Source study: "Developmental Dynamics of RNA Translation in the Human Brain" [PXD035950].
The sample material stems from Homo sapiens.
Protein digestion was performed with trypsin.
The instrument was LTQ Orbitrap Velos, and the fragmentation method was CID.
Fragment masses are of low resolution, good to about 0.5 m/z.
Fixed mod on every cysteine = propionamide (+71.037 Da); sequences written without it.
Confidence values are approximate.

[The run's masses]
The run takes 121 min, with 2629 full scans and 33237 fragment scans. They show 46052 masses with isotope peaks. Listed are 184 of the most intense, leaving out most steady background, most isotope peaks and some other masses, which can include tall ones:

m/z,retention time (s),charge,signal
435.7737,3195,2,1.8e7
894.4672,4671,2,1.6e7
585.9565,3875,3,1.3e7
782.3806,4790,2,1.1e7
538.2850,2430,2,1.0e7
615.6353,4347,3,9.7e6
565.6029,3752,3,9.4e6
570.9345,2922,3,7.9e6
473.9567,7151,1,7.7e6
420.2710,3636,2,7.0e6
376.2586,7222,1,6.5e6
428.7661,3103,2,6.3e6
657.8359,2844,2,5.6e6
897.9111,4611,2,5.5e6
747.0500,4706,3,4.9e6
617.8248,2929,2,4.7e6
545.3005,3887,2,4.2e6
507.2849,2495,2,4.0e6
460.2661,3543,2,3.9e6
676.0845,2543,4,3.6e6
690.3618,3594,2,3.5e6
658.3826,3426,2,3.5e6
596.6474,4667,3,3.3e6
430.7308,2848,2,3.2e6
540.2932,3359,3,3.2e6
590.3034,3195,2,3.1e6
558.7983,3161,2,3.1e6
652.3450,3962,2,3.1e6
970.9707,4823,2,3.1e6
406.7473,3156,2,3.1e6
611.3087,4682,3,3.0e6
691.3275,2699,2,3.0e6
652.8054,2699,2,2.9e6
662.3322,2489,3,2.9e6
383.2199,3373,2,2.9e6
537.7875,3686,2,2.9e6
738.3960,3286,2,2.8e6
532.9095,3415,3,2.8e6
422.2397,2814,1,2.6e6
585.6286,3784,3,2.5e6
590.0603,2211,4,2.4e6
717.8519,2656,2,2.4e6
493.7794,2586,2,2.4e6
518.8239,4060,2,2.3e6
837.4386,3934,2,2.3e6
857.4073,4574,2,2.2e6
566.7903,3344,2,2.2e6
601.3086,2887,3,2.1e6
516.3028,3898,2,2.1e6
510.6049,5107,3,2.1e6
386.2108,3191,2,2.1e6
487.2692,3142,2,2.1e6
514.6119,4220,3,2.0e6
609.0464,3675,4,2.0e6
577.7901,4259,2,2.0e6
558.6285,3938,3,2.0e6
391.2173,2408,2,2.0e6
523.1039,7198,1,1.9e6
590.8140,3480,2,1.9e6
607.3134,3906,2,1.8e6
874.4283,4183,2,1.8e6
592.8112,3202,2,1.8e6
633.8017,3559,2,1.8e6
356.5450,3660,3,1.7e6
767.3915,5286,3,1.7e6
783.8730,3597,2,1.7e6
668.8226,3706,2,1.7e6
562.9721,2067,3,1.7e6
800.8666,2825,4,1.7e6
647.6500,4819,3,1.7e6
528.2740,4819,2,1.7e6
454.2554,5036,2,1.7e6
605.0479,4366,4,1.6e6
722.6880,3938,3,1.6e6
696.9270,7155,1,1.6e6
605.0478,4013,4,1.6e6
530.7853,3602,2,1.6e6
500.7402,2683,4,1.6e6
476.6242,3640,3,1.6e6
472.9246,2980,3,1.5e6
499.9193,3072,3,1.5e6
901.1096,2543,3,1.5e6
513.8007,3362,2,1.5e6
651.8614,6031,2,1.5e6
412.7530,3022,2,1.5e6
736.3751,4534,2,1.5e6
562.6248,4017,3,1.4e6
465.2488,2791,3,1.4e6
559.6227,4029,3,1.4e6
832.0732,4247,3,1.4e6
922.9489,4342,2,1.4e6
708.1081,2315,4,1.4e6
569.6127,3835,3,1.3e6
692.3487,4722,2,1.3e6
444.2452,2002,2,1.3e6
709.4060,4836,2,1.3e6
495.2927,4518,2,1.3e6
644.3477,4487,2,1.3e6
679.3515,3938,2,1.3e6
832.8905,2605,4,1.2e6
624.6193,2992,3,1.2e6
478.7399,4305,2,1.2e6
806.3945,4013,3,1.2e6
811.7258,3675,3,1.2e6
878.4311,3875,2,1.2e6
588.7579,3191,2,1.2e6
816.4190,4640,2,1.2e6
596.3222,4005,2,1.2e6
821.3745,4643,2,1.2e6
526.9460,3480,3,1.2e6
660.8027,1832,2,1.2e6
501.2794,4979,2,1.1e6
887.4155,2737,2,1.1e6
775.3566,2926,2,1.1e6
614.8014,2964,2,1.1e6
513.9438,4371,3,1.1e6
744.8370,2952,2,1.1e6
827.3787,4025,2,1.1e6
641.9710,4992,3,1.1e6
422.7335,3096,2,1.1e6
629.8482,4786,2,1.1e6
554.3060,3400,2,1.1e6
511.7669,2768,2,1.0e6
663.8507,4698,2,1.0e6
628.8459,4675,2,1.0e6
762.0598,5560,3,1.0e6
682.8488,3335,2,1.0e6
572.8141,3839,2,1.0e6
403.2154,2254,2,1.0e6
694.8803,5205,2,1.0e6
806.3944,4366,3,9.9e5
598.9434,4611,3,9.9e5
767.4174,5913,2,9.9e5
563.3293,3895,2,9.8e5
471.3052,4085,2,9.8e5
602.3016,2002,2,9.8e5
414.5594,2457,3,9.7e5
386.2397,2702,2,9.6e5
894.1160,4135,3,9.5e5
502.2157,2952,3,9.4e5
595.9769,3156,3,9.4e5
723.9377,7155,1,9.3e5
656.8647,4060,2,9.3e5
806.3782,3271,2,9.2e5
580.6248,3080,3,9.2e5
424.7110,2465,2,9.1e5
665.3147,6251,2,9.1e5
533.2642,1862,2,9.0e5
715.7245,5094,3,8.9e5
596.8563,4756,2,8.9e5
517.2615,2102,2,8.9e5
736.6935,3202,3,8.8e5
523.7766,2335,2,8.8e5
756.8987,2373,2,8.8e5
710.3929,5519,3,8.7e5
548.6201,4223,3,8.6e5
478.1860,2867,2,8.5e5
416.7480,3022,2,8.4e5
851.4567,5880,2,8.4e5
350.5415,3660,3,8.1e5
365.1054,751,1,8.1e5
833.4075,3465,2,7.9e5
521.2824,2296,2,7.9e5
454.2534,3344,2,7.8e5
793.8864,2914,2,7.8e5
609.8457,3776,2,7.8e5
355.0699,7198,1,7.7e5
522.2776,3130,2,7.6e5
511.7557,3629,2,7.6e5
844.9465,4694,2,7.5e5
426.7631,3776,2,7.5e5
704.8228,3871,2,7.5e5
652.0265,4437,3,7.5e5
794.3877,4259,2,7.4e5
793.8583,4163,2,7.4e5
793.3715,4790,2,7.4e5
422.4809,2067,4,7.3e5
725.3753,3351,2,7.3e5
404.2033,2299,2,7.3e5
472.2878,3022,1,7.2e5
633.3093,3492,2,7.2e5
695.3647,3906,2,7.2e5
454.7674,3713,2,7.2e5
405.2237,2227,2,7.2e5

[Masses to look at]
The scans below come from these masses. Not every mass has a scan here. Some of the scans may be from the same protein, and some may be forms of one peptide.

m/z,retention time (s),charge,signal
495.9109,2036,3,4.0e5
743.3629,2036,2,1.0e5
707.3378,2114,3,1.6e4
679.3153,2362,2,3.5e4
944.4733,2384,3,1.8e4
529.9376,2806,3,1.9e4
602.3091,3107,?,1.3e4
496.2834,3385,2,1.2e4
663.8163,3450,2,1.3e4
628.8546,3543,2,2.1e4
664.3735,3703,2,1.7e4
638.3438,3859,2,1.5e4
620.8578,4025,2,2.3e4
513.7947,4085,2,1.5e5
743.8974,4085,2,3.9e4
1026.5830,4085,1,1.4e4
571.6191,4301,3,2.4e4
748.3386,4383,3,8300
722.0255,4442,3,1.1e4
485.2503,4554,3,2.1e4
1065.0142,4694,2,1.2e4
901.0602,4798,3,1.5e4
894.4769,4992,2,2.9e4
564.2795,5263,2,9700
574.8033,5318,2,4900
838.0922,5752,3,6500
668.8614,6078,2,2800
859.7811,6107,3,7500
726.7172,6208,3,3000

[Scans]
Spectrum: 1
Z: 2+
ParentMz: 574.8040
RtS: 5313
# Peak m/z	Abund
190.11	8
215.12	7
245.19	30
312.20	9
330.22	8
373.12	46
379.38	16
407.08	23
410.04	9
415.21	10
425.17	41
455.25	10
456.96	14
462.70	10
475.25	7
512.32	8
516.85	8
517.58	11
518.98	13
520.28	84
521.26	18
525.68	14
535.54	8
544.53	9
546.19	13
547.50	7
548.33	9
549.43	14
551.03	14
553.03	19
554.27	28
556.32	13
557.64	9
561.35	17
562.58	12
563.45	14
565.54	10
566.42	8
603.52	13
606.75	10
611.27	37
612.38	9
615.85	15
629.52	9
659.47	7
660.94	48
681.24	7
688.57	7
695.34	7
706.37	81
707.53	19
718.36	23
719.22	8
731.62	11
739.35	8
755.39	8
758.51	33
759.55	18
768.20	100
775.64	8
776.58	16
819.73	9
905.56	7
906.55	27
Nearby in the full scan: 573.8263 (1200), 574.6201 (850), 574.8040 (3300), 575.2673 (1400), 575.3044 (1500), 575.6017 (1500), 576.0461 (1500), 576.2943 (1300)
Matched peaks: 215.12 a2; 245.19 y2; 312.20 b3-H2O; 330.22 b3; 373.12 y3; 520.28 y4; 521.26 y4 iso1; 611.27 b5-H2O; 612.38 b5-H2O iso1; 706.37 y5; 707.53 y5 iso1; 758.51 b6-H2O; 759.55 b6-H2O iso1; 776.58 b6; 906.55 y7
Top candidate: EISLWFKPE [99%]

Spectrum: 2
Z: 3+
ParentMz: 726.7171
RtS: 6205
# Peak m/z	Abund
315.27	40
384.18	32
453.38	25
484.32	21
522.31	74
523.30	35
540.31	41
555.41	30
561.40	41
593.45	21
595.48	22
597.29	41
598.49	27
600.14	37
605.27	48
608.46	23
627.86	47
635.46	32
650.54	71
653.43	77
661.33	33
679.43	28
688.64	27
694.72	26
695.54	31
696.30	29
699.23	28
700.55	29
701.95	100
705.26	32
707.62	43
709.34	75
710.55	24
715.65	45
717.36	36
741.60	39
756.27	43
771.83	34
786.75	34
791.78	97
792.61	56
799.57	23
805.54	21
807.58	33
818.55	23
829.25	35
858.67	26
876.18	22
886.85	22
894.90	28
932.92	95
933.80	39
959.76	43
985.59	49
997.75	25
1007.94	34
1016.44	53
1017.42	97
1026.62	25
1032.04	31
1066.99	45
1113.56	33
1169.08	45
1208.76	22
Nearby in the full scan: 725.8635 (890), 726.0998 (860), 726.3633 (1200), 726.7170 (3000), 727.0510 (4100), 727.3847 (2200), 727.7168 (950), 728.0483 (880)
Matched peaks: -
Top candidate: no peptide assigned

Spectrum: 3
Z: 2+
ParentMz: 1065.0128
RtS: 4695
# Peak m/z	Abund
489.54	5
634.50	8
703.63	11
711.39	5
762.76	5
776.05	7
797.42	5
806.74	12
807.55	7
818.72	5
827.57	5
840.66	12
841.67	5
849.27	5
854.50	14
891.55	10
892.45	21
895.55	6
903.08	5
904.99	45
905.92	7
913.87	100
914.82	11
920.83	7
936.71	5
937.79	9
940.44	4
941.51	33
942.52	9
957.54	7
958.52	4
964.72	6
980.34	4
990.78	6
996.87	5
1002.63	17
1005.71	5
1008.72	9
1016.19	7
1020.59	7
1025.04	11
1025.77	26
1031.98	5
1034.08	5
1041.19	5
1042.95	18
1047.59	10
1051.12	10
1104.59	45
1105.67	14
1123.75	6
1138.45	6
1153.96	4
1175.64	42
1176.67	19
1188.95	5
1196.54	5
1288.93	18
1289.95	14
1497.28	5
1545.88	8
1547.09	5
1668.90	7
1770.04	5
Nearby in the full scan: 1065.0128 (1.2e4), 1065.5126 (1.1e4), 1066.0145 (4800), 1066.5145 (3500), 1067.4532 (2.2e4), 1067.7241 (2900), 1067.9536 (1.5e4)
Matched peaks: 634.50 y6; 711.39 b7-NH3; 797.42 y7; 854.50 y8; 936.71 b9-H2O; 941.51 y9; 942.52 y9 iso1; 1008.72 y19^2 or b10-NH3; 1025.77 b10; 1104.59 y10; 1105.67 y10 iso1; 1175.64 y11; 1176.67 y11 iso1; 1545.88 y15
Top candidate: LLNNEGSLLAYSGYGDTDAR [90%]

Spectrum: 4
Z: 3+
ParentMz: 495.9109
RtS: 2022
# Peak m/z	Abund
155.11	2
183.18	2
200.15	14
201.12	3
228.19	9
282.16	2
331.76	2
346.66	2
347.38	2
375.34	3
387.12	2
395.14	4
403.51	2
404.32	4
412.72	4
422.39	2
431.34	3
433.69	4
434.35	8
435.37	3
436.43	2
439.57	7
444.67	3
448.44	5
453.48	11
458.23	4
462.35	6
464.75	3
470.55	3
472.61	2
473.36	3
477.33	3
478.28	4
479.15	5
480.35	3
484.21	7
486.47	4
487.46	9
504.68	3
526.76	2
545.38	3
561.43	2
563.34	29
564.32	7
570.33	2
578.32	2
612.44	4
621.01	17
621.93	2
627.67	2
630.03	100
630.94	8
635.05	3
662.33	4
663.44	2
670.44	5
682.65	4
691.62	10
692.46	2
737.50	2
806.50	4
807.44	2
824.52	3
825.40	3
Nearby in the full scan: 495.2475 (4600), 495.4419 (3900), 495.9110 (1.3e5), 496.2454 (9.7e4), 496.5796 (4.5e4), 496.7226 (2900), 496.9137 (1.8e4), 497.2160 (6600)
Matched peaks: 200.15 a2; 228.19 b2; 347.38 y3; 375.34 y7^2; 434.35 y4; 435.37 y4 iso1; 453.48 b9-H2O^2; 462.35 b9^2; 478.28 b4; 563.34 y5; 564.32 y5 iso1; 621.01 y12-H2O^2; 630.03 y12^2; 662.33 y6; 663.44 y6 iso1; 670.44 b13^2; 737.50 b7; 824.52 b8
Top candidate: NIIHGSDSVESAEK [99%]

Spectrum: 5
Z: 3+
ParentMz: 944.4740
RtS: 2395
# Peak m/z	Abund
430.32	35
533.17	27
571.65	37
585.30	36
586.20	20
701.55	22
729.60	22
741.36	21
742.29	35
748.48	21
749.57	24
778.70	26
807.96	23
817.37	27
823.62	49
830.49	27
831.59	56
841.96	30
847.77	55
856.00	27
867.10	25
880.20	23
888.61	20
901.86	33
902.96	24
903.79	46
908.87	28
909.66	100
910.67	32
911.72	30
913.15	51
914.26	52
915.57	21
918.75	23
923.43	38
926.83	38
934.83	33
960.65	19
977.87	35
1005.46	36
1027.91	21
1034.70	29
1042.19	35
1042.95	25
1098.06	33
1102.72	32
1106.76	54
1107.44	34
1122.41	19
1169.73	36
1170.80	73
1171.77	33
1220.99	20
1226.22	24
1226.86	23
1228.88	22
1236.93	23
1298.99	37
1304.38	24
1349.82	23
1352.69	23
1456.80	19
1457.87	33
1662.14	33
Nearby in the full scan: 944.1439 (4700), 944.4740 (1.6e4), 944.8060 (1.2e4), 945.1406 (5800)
Matched peaks: 742.29 y12^2; 926.83 y16^2; 1005.46 y17^2; 1107.44 y19^2; 1349.82 b13
Top candidate: ASAEPYGFRASVLFDTMQHHLALNR [55%]

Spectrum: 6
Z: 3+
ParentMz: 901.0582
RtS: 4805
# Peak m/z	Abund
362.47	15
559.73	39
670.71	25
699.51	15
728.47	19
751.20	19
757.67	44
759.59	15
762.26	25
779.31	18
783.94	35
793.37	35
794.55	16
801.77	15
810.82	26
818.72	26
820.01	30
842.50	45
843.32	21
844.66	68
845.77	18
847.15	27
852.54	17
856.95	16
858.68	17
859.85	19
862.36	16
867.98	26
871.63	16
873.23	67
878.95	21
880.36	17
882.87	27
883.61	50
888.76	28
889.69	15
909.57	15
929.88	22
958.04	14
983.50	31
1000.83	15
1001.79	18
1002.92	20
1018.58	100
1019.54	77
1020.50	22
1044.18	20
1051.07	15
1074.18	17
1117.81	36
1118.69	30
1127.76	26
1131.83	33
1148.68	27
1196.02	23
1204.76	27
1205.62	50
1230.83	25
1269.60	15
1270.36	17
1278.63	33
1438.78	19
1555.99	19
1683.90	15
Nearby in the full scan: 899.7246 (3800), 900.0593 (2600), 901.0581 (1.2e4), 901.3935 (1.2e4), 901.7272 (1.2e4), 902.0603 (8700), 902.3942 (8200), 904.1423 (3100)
Matched peaks: 559.73 y9^2; 670.71 y5; 757.67 y6; 759.59 b7-H2O; 783.94 b14-H2O^2; 844.66 y7; 845.77 y7 iso1; 929.88 b16^2; 1018.58 y8; 1074.18 b19^2; 1117.81 y9; 1118.69 y9 iso1; 1148.68 b10; 1204.76 b21^2; 1205.62 b11; 1230.83 y21^2; 1683.90 b15
Top candidate: KIGSM[+15.9949]DELEEGESYVCSSDNFFK [99%]

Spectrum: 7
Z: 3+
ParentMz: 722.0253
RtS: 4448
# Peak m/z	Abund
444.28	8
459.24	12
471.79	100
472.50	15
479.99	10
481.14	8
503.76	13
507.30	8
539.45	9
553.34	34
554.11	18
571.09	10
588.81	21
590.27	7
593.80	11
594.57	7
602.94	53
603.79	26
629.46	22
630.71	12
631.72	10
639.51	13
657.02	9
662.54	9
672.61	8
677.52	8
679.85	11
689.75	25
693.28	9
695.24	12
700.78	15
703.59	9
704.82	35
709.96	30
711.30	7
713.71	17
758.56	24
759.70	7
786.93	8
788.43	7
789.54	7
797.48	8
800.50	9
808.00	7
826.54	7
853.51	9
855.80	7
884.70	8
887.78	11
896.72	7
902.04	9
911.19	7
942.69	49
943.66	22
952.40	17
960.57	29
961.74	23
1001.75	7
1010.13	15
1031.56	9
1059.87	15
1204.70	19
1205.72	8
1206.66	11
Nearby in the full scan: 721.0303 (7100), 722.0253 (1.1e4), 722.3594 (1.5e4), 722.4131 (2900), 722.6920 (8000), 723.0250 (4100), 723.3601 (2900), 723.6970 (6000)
Matched peaks: 444.28 b8^2; 459.24 y4; 479.99 b9^2; 629.46 y6; 639.51 y11^2; 758.56 y7; 759.70 y7 iso1; 786.93 y14^2; 788.43 b7; 853.51 b15^2; 1206.66 y10
Top candidate: YM[+15.9949]HSGPVVAMVW[+31.9898]EGLNVVK [45%]; alternatively YM[+15.9949]HSGPVVAM[+31.9898]VWEGLNVVK [40%]

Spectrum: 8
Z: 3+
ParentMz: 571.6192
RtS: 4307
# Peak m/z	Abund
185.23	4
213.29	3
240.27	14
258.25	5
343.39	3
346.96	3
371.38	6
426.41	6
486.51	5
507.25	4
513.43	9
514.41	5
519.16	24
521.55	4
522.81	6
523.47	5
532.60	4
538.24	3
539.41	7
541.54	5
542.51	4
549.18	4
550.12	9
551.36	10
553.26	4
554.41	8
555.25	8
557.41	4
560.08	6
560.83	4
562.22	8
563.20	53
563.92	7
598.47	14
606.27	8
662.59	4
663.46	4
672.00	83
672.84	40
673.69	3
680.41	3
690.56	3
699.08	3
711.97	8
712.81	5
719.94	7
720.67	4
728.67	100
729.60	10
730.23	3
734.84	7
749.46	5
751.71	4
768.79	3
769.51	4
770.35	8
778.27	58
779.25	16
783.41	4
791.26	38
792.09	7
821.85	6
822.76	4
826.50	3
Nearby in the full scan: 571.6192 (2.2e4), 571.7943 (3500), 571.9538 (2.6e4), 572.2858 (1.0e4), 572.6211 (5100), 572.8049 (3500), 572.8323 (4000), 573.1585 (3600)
Matched peaks: 240.27 b3-H2O; 258.25 b3; 519.16 y13^3; 598.47 y10^2; 672.00 y11^2; 728.67 y12^2; 778.27 y13^2; 791.26 b14^2
Top candidate: ASVLFDTM[+15.9949]QHHLALN [98%]

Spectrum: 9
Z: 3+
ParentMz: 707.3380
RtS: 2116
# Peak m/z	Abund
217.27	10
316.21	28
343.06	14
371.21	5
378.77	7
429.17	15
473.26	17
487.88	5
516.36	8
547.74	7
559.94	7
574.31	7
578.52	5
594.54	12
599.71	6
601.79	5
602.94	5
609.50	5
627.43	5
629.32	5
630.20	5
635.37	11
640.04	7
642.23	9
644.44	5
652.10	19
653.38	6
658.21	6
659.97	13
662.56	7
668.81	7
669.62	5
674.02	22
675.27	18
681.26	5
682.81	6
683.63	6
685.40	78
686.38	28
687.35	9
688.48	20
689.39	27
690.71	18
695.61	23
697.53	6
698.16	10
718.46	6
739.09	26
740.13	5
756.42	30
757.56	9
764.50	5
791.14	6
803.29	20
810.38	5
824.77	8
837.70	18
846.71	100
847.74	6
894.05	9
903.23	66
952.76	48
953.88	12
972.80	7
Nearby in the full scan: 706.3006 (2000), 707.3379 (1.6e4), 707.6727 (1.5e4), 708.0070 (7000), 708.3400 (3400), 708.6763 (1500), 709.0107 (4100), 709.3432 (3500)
Matched peaks: 316.21 b3; 378.77 y7^2; 429.17 b4; 473.26 y4; 516.36 b5; 594.54 y11^2; 627.43 b6-NH3; 635.37 y18^3; 644.44 b6; 652.10 y12^2; 674.02 b13-H2O^2; 682.81 b13^2; 685.40 y6; 686.38 y6 iso1; 695.61 y13^2; 718.46 b14^2; 739.09 y14^2; 756.42 y7; 757.56 y7 iso1; 803.29 y15^2; 846.71 y16^2; 894.05 y17-H2O^2; 903.23 y17^2; 952.76 y18^2
Top candidate: SEVLSQSSDSKSEAPDPTQK [99%]

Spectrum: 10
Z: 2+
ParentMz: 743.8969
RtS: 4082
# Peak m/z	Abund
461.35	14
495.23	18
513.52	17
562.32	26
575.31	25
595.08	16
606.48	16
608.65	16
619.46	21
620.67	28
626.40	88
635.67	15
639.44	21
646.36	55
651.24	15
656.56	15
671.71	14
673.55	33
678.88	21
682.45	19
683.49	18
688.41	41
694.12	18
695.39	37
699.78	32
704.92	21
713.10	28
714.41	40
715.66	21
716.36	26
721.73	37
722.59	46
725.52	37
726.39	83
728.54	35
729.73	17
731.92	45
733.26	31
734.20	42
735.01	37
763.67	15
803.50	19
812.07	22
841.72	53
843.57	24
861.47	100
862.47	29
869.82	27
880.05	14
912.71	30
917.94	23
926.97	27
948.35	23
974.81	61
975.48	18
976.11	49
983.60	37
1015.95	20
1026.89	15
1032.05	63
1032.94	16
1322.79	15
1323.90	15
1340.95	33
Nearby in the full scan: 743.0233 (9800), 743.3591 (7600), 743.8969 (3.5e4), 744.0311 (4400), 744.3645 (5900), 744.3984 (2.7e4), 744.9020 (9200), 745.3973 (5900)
Matched peaks: 461.35 y5; 513.52 b5; 575.31 y6; 608.65 b6-H2O; 626.40 b6; 646.36 y7; 841.72 b8; 843.57 y9-H2O; 861.47 y9; 862.47 y9 iso1; 912.71 b9; 974.81 y10; 1026.89 b10; 1322.79 b14-H2O; 1323.90 b14-NH3; 1340.95 b14
Top candidate: ALTQVLSQANTGGVQ [99%]

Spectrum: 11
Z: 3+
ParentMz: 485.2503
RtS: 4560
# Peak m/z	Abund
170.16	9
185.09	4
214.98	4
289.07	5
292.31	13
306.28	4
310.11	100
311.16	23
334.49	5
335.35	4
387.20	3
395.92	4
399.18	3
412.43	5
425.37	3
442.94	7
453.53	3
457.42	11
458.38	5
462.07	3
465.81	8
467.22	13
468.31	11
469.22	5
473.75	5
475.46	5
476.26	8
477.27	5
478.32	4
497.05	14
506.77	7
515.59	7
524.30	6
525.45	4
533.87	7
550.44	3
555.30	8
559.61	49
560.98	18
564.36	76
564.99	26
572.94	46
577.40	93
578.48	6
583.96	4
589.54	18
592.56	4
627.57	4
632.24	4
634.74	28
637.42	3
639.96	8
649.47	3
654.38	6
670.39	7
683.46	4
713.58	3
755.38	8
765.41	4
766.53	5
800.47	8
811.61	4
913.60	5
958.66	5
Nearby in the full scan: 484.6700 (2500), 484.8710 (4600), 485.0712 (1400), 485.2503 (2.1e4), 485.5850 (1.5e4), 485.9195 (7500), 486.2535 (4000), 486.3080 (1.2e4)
Matched peaks: 292.31 y2-H2O; 310.11 y2; 465.81 b7^2; 497.05 y8^2; 524.30 y4; 560.98 y9^2; 572.94 b9^2; 634.74 y10^2; 637.42 y5; 654.38 b10^2; 766.53 y6
Top candidate: WFKPEELVDYK [99%]

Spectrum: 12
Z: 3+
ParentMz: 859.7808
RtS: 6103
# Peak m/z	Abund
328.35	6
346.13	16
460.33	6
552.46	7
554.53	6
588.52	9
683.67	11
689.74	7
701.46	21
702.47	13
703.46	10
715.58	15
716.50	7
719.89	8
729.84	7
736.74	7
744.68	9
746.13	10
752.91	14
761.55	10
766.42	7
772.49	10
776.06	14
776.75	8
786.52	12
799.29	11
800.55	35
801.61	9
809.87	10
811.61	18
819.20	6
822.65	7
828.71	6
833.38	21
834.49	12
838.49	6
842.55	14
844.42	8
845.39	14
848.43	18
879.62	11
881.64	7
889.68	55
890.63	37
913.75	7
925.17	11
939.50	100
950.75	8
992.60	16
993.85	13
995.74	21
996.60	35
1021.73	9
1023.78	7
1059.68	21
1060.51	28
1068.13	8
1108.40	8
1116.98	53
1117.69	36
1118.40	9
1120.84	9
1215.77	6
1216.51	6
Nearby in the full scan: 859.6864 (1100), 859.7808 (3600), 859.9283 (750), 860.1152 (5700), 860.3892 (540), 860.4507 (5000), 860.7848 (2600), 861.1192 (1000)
Matched peaks: 328.35 y3-H2O; 346.13 y3; 460.33 y4; 701.46 y6; 715.58 b6; 716.50 b6 iso1; 776.75 b13^2; 786.52 b7; 800.55 y7; 801.61 y7 iso1; 833.38 b14^2; 848.43 y14^2; 889.68 b15^2; 995.74 b17^2; 1059.68 b18^2; 1116.98 b19^2; 1215.77 b21^2
Top candidate: KNEIMVAPDKDYFLIVIQNPTE [99%]

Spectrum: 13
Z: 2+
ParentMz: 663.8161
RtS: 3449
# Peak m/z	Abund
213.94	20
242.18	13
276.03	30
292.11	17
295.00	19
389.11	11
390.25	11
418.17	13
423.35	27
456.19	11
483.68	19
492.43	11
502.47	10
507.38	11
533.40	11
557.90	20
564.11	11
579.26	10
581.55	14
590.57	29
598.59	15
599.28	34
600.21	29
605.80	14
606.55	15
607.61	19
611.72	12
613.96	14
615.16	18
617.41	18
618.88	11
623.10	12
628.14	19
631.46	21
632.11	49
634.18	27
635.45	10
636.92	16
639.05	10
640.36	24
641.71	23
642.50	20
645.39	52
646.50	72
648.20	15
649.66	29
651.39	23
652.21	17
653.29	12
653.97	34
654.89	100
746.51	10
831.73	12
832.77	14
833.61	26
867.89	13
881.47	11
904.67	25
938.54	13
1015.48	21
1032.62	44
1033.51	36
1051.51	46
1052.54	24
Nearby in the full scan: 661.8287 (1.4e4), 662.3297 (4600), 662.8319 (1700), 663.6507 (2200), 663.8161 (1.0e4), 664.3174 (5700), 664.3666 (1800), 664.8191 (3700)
Matched peaks: 276.03 y2; 423.35 b3; 502.47 y4; 590.57 y10^2 or b10^2; 617.41 y5; 654.89 precursor-H2O^2; 746.51 y6; 833.61 y7; 904.67 y8; 938.54 b8; 1032.62 y9; 1033.51 y9 iso1; 1051.51 b9; 1052.54 b9 iso1
Top candidate: FM[+15.9949]QASEDLLKE [99%]

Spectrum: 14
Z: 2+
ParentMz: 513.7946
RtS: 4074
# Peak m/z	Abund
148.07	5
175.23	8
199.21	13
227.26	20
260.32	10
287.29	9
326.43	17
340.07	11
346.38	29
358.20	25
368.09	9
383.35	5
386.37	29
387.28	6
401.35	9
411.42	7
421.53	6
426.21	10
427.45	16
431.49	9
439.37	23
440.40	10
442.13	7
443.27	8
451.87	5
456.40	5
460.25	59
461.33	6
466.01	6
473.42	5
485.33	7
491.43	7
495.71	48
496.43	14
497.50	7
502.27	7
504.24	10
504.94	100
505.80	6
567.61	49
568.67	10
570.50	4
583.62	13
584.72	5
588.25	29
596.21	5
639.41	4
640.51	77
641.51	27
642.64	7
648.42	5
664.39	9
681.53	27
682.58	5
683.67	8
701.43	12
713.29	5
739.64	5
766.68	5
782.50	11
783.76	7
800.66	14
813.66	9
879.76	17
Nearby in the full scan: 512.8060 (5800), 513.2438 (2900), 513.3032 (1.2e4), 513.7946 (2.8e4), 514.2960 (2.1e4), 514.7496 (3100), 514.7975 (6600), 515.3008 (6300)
Against scan 12, the neutral mass is about 1550.75 Da lighter. The peaks in common include that scan's y3, y4, y6 and y7.
Matched peaks: 148.07 y1; 199.21 a2; 227.26 b2; 326.43 b3; 346.38 y3; 411.42 a4; 421.53 b4-H2O; 439.37 b4; 443.27 y4-NH3; 460.25 y4; 461.33 y4 iso1; 504.94 precursor-H2O^2; 567.61 b5; 568.67 b5 iso1; 588.25 y5; 664.39 b6-NH3; 681.53 b6; 682.58 b6 iso1; 701.43 y6; 782.50 y7-H2O; 800.66 y7; 879.76 b8
Top candidate: LIVIQNPTE [99%]

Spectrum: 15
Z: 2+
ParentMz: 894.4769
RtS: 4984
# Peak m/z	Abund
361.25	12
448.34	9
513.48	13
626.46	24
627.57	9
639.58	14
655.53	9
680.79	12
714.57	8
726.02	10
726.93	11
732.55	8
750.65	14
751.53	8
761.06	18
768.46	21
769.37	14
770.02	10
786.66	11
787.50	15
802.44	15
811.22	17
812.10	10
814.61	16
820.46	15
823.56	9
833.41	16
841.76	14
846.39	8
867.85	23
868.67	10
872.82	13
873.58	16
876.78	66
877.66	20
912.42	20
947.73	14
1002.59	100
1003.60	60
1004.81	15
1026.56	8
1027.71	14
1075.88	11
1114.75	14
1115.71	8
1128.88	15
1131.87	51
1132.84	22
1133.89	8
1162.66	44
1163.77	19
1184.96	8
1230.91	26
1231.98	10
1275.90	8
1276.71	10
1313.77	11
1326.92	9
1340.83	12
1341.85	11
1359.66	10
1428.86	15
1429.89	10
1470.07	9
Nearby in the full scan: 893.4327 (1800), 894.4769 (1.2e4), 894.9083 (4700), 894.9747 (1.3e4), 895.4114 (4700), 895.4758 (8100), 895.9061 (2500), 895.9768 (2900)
Relative to scan 10, this peptide measures about 301.16 Da heavier. Shared peaks include that scan's b5, b6, b8, b9, b10 and b14. Shifted by that mass: that scan's y6 to 876.78 (y9 here), y7 to 947.73 (y10 here), y9 to 1162.66 (y12 here), y10 to 1275.90 (y13 here).
Matched peaks: 448.34 y4; 513.48 b5; 626.46 b6; 627.57 b6 iso1; 823.56 b8-H2O; 841.76 b8; 876.78 y9; 877.66 y9 iso1; 912.42 b9; 947.73 y10; 1026.56 b10; 1162.66 y12; 1163.77 y12 iso1; 1275.90 y13; 1340.83 b14; 1341.85 b14 iso1
Top candidate: ALTQVLSQANTGGVQSTL [80%]

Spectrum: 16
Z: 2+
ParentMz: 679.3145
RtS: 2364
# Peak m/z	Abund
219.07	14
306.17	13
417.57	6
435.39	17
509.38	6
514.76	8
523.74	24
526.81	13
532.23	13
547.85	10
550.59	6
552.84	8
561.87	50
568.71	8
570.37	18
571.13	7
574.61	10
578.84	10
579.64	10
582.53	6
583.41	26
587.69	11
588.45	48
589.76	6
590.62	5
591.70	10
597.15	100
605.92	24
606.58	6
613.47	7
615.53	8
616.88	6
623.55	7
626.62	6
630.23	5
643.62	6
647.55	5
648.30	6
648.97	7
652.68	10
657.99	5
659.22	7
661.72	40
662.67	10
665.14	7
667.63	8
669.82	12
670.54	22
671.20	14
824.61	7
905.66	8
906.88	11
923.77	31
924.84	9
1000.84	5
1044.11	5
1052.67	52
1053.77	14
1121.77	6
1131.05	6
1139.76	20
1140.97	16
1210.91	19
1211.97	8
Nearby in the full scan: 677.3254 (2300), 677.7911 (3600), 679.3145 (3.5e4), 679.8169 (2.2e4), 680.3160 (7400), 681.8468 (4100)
Relative to scan 4, the neutral mass is about 128.10 Da lighter. The peaks in common include that scan's b8. Moved by the same mass: that scan's y3 to 219.07 (y2 here), y4 to 306.17 (y3 here), y5 to 435.39 (y4 here).
Matched peaks: 219.07 y2; 306.17 y3; 435.39 y4; 509.38 y10^2; 597.15 b12-H2O^2; 670.54 precursor-H2O^2; 824.61 b8; 905.66 b9-H2O; 923.77 b9; 924.84 b9 iso1; 1052.67 b10; 1053.77 b10 iso1; 1121.77 b11-H2O; 1139.76 b11; 1210.91 b12; 1211.97 b12 iso1
Top candidate: NIIHGSDSVESAE [98%]

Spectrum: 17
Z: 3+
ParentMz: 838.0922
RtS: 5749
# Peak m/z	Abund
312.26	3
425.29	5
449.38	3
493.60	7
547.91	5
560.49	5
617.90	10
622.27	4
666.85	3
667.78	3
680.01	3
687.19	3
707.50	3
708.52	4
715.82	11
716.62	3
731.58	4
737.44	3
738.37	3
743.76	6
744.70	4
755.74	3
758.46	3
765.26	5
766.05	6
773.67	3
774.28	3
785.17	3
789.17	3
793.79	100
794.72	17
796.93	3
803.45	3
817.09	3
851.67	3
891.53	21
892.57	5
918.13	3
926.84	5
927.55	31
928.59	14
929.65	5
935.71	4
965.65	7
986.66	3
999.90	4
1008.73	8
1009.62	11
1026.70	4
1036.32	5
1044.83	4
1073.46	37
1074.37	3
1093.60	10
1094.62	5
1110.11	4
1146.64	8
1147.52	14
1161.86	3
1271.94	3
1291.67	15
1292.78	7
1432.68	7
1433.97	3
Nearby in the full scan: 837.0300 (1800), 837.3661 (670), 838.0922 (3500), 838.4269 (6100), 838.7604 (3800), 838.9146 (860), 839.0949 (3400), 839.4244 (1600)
Matched peaks: 425.29 b4; 617.90 b18-H2O^3; 708.52 b13^2; 715.82 b20^3; 793.79 b15^2 or b22^3; 891.53 b17^2; 927.55 y8; 928.59 y8 iso1; 1008.73 b19^2; 1026.70 y9; 1044.83 y19^2; 1073.46 b20^2; 1093.60 b10; 1094.62 b10 iso1; 1146.64 b21^2; 1291.67 y12; 1292.78 y12 iso1
Top candidate: SSHLPTEVIEKPPAVPVSFEFSD [99%]

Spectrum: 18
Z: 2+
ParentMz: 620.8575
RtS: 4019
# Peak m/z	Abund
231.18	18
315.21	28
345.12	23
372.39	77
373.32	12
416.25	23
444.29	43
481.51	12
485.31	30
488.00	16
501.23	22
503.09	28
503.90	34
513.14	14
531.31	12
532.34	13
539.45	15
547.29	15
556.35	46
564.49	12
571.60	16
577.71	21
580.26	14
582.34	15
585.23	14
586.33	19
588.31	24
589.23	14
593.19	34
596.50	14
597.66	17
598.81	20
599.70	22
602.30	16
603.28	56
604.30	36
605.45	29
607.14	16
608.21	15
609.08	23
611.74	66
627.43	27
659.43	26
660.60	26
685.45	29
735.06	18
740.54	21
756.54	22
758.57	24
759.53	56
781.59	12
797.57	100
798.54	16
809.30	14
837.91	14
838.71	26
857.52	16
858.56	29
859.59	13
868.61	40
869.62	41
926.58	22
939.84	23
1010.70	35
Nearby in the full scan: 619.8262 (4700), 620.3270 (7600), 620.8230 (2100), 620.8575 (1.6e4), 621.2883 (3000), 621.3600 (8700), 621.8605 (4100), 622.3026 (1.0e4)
Matched peaks: 231.18 b2; 315.21 y3; 372.39 y4; 416.25 a5; 444.29 b5; 485.31 y5; 501.23 b6; 556.35 y6; 571.60 y13^2; 611.74 precursor-H2O^2; 627.43 y7; 685.45 b8; 740.54 y8; 756.54 b9; 797.57 y9; 798.54 y9 iso1; 868.61 y10; 869.62 b10; 926.58 b11; 1010.70 y12
Top candidate: VMAAAGIAAIGPAK [99%]

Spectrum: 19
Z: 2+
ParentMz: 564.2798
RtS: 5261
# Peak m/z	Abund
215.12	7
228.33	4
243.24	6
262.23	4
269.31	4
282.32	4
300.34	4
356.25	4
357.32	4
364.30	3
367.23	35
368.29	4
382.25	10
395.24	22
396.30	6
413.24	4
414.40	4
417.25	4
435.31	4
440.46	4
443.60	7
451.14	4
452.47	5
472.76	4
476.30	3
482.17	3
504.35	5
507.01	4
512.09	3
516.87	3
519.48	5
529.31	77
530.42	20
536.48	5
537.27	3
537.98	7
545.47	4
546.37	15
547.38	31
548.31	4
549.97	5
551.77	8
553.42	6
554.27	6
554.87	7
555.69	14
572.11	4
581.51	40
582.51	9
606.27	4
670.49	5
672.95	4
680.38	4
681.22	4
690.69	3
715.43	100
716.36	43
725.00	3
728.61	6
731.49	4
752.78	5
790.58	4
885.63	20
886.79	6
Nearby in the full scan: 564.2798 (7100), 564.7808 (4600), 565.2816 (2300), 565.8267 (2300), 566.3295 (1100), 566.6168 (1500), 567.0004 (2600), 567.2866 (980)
Matched peaks: 243.24 b2; 282.32 b3-H2O; 300.34 b3; 364.30 y3-H2O; 382.25 y3; 395.24 b4-H2O; 396.30 b4-H2O iso1; 413.24 b4; 529.31 y4; 530.42 y4 iso1; 555.69 precursor-H2O^2; 715.43 y5; 716.36 y5 iso1; 885.63 y7; 886.79 y7 iso1
Top candidate: EIGLWFHPE [98%]

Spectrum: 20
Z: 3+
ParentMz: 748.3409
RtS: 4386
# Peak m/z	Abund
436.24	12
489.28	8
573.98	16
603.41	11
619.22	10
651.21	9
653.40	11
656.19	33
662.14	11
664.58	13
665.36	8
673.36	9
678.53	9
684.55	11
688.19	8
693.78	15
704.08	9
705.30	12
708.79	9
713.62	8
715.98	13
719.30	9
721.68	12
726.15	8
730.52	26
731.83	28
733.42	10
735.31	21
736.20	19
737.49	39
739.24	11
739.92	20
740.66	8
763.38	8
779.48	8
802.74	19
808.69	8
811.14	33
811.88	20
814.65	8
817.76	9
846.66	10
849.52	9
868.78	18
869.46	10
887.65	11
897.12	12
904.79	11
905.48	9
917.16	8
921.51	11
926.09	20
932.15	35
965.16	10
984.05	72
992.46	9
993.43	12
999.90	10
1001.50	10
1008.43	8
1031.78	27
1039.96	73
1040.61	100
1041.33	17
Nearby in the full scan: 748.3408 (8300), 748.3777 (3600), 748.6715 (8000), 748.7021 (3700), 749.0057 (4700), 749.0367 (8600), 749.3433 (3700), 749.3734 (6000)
Matched peaks: 436.24 y3; 662.14 y11^2; 733.42 b14^2; 735.31 y12^2; 921.51 b9; 992.46 b10; 1008.43 y8
Top candidate: AM[+31.9898]LSGPGQFAENETNEVNFR [35%]

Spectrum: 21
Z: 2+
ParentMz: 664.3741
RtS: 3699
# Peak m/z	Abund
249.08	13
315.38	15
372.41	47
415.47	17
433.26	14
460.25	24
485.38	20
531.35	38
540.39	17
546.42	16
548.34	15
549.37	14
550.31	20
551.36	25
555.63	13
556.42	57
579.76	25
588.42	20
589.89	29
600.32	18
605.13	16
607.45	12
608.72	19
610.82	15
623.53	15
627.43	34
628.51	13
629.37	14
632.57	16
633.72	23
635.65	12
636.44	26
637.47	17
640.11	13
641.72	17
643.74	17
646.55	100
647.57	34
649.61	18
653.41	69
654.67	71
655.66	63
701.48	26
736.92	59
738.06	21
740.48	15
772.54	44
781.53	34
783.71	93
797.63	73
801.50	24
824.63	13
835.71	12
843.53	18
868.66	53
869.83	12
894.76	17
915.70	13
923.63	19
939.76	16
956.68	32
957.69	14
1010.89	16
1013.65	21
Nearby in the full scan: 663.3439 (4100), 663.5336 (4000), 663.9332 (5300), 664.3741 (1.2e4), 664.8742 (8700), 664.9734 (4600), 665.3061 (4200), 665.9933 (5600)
Compared with scan 18, the neutral mass is about 87.03 Da heavier. Shared peaks include that scan's y3, y4, y5, y6, y7, y8, y9 and y10. Shifted by that mass: that scan's b5 to 531.35 (b6 here), b6 to 588.42 (b7 here), b8 to 772.54 (b9 here), b9 to 843.53 (b10 here), b10 to 956.68 (b11 here).
Matched peaks: 315.38 y3; 372.41 y4; 460.25 b5; 485.38 y5; 531.35 b6; 556.42 y6; 588.42 b7; 627.43 y7; 628.51 y7 iso1; 701.48 b8; 740.48 y8; 772.54 b9; 797.63 y9; 843.53 b10; 868.66 y10; 869.83 y10 iso1; 939.76 y11; 956.68 b11; 957.69 b11 iso1; 1013.65 b12
Top candidate: AVM[+15.9949]AAAGIAAIGPAK [99%]

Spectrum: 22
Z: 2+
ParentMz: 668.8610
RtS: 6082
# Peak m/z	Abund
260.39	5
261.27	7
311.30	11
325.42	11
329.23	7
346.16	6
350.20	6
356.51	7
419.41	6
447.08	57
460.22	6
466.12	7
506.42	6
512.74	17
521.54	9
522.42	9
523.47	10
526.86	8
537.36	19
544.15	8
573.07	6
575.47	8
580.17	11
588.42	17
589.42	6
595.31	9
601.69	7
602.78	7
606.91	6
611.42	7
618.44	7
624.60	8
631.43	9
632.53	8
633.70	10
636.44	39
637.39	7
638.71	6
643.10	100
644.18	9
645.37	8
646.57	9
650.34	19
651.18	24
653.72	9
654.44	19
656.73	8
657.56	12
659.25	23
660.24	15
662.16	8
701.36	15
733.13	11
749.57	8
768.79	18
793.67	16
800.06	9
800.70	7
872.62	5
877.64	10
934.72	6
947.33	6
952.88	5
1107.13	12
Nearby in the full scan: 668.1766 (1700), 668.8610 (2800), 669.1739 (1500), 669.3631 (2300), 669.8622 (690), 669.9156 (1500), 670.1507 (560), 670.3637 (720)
Compared with scan 14, the neutral mass is about 310.13 Da heavier. Shared peaks include scan 14's y3, y4, y5 and y6. Moved by the same mass: that scan's b2 to 537.36 (b4 here), b3 to 636.44 (b5 here), b4 to 749.57 (b6 here), b5 to 877.64 (b7 here).
Matched peaks: 311.30 b2; 346.16 y3; 460.22 y4; 537.36 b4; 588.42 y5; 589.42 y5 iso1; 618.44 b5-H2O; 636.44 b5; 637.39 b5 iso1; 701.36 y6; 749.57 b6; 877.64 b7
Top candidate: YFLIVIQNPTE [99%]

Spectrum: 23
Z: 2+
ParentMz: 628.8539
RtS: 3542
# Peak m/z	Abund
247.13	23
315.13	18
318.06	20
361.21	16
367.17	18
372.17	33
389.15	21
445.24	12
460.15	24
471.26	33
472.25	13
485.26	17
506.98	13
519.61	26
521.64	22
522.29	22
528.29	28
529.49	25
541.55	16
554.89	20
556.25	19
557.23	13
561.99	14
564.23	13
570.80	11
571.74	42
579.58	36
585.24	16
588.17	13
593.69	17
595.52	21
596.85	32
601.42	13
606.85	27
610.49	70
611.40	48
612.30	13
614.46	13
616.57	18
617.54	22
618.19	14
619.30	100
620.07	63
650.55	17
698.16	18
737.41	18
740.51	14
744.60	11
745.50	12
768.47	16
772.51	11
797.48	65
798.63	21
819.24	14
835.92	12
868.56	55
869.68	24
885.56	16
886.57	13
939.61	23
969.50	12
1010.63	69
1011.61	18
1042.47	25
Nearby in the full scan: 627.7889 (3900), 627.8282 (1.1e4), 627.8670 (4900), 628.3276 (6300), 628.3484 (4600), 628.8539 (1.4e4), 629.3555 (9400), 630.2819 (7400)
Compared with scan 18, this peptide measures about 15.99 Da heavier. Recurring here: scan 18's y3, y4, y5, y6, y8, y9, y10 and y12. Moved by the same mass, divided by the ion's charge: that scan's b2 to 247.13, b5 to 460.15, b9 to 772.51, b10 to 885.56, y13^2 to 579.58.
Matched peaks: 247.13 b2; 315.13 y3; 318.06 b3; 361.21 a4; 372.17 y4; 389.15 b4; 460.15 b5; 485.26 y5; 556.25 y6; 579.58 y13^2; 740.51 y8; 772.51 b9; 797.48 y9; 798.63 y9 iso1; 868.56 y10; 869.68 y10 iso1; 885.56 b10; 939.61 y11; 1010.63 y12; 1011.61 y12 iso1
Top candidate: VM[+15.9949]AAAGIAAIGPAK [99%]

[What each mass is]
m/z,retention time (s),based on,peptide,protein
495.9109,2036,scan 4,NIIHGSDSVESAEK,NME1
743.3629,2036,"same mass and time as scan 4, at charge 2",NIIHGSDSVESAEK,NME1
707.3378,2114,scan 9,SEVLSQSSDSKSEAPDPTQK,MAP4K4 (or a close relative)
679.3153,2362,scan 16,NIIHGSDSVESAE,NME1
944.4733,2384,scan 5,ASAEPYGFRASVLFDTMQHHLALNR (uncertain),"MAP1B, if the peptide is right"
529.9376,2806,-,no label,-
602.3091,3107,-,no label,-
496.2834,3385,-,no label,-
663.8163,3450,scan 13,FM[+15.9949]QASEDLLKE,NME1 (or a close relative)
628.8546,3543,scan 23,VM[+15.9949]AAAGIAAIGPAK,MAP1B
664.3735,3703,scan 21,AVM[+15.9949]AAAGIAAIGPAK,MAP1B
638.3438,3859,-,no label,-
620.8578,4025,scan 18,VMAAAGIAAIGPAK,MAP1B
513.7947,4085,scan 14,LIVIQNPTE,DYNLRB1
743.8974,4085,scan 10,ALTQVLSQANTGGVQ,LAMTOR2
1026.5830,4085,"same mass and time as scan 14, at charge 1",LIVIQNPTE,DYNLRB1
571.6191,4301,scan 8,ASVLFDTM[+15.9949]QHHLALN,MAP1B
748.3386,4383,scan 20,AM[+31.9898]LSGPGQFAENETNEVNFR (only a guess),"ELOC, if the peptide is right"
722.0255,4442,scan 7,YM[+15.9949]HSGPVVAMVW[+31.9898]EGLNVVK (site uncertain),NME1 (or a close relative)
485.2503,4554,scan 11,WFKPEELVDYK,a variant or close relative of NME1
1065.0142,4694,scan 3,LLNNEGSLLAYSGYGDTDAR,LAMTOR2
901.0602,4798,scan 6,KIGSM[+15.9949]DELEEGESYVCSSDNFFK,DCX
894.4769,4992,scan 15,ALTQVLSQANTGGVQSTL (uncertain),"LAMTOR2, if the peptide is right"
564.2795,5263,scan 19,EIGLWFHPE,NME1
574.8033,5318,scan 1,EISLWFKPE,a variant or close relative of NME1
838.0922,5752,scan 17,SSHLPTEVIEKPPAVPVSFEFSD,MAP1B
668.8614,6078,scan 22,YFLIVIQNPTE,DYNLRB1
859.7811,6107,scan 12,KNEIMVAPDKDYFLIVIQNPTE,DYNLRB1
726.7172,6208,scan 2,no label,-

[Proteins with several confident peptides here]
- Scans 1, 4, 7, 11, 13, 16 and 19: 7 peptides of Nucleoside diphosphate kinase A (NME1, P15531) or of its close relatives.
- Scans 3 and 10: 2 peptides of Ragulator complex protein LAMTOR2 (LAMTOR2, Q9Y2Q5). These scans cover residues 6-20 and 24-43 of its 125 residues. Scan 15 may belong here too.
- Scans 8, 17, 18, 21 and 23: 4 peptides of Microtubule-associated protein 1B (MAP1B, P46821). These scans cover residues 807-821, 1345-1367 and 1834-1848 of its 2468 residues. Scan 5 may belong here too.
- Scans 12, 14 and 22: 3 peptides of Dynein light chain roadblock-type 1 (DYNLRB1, Q9NP97). These scans cover residues 75-96 of its 96 residues.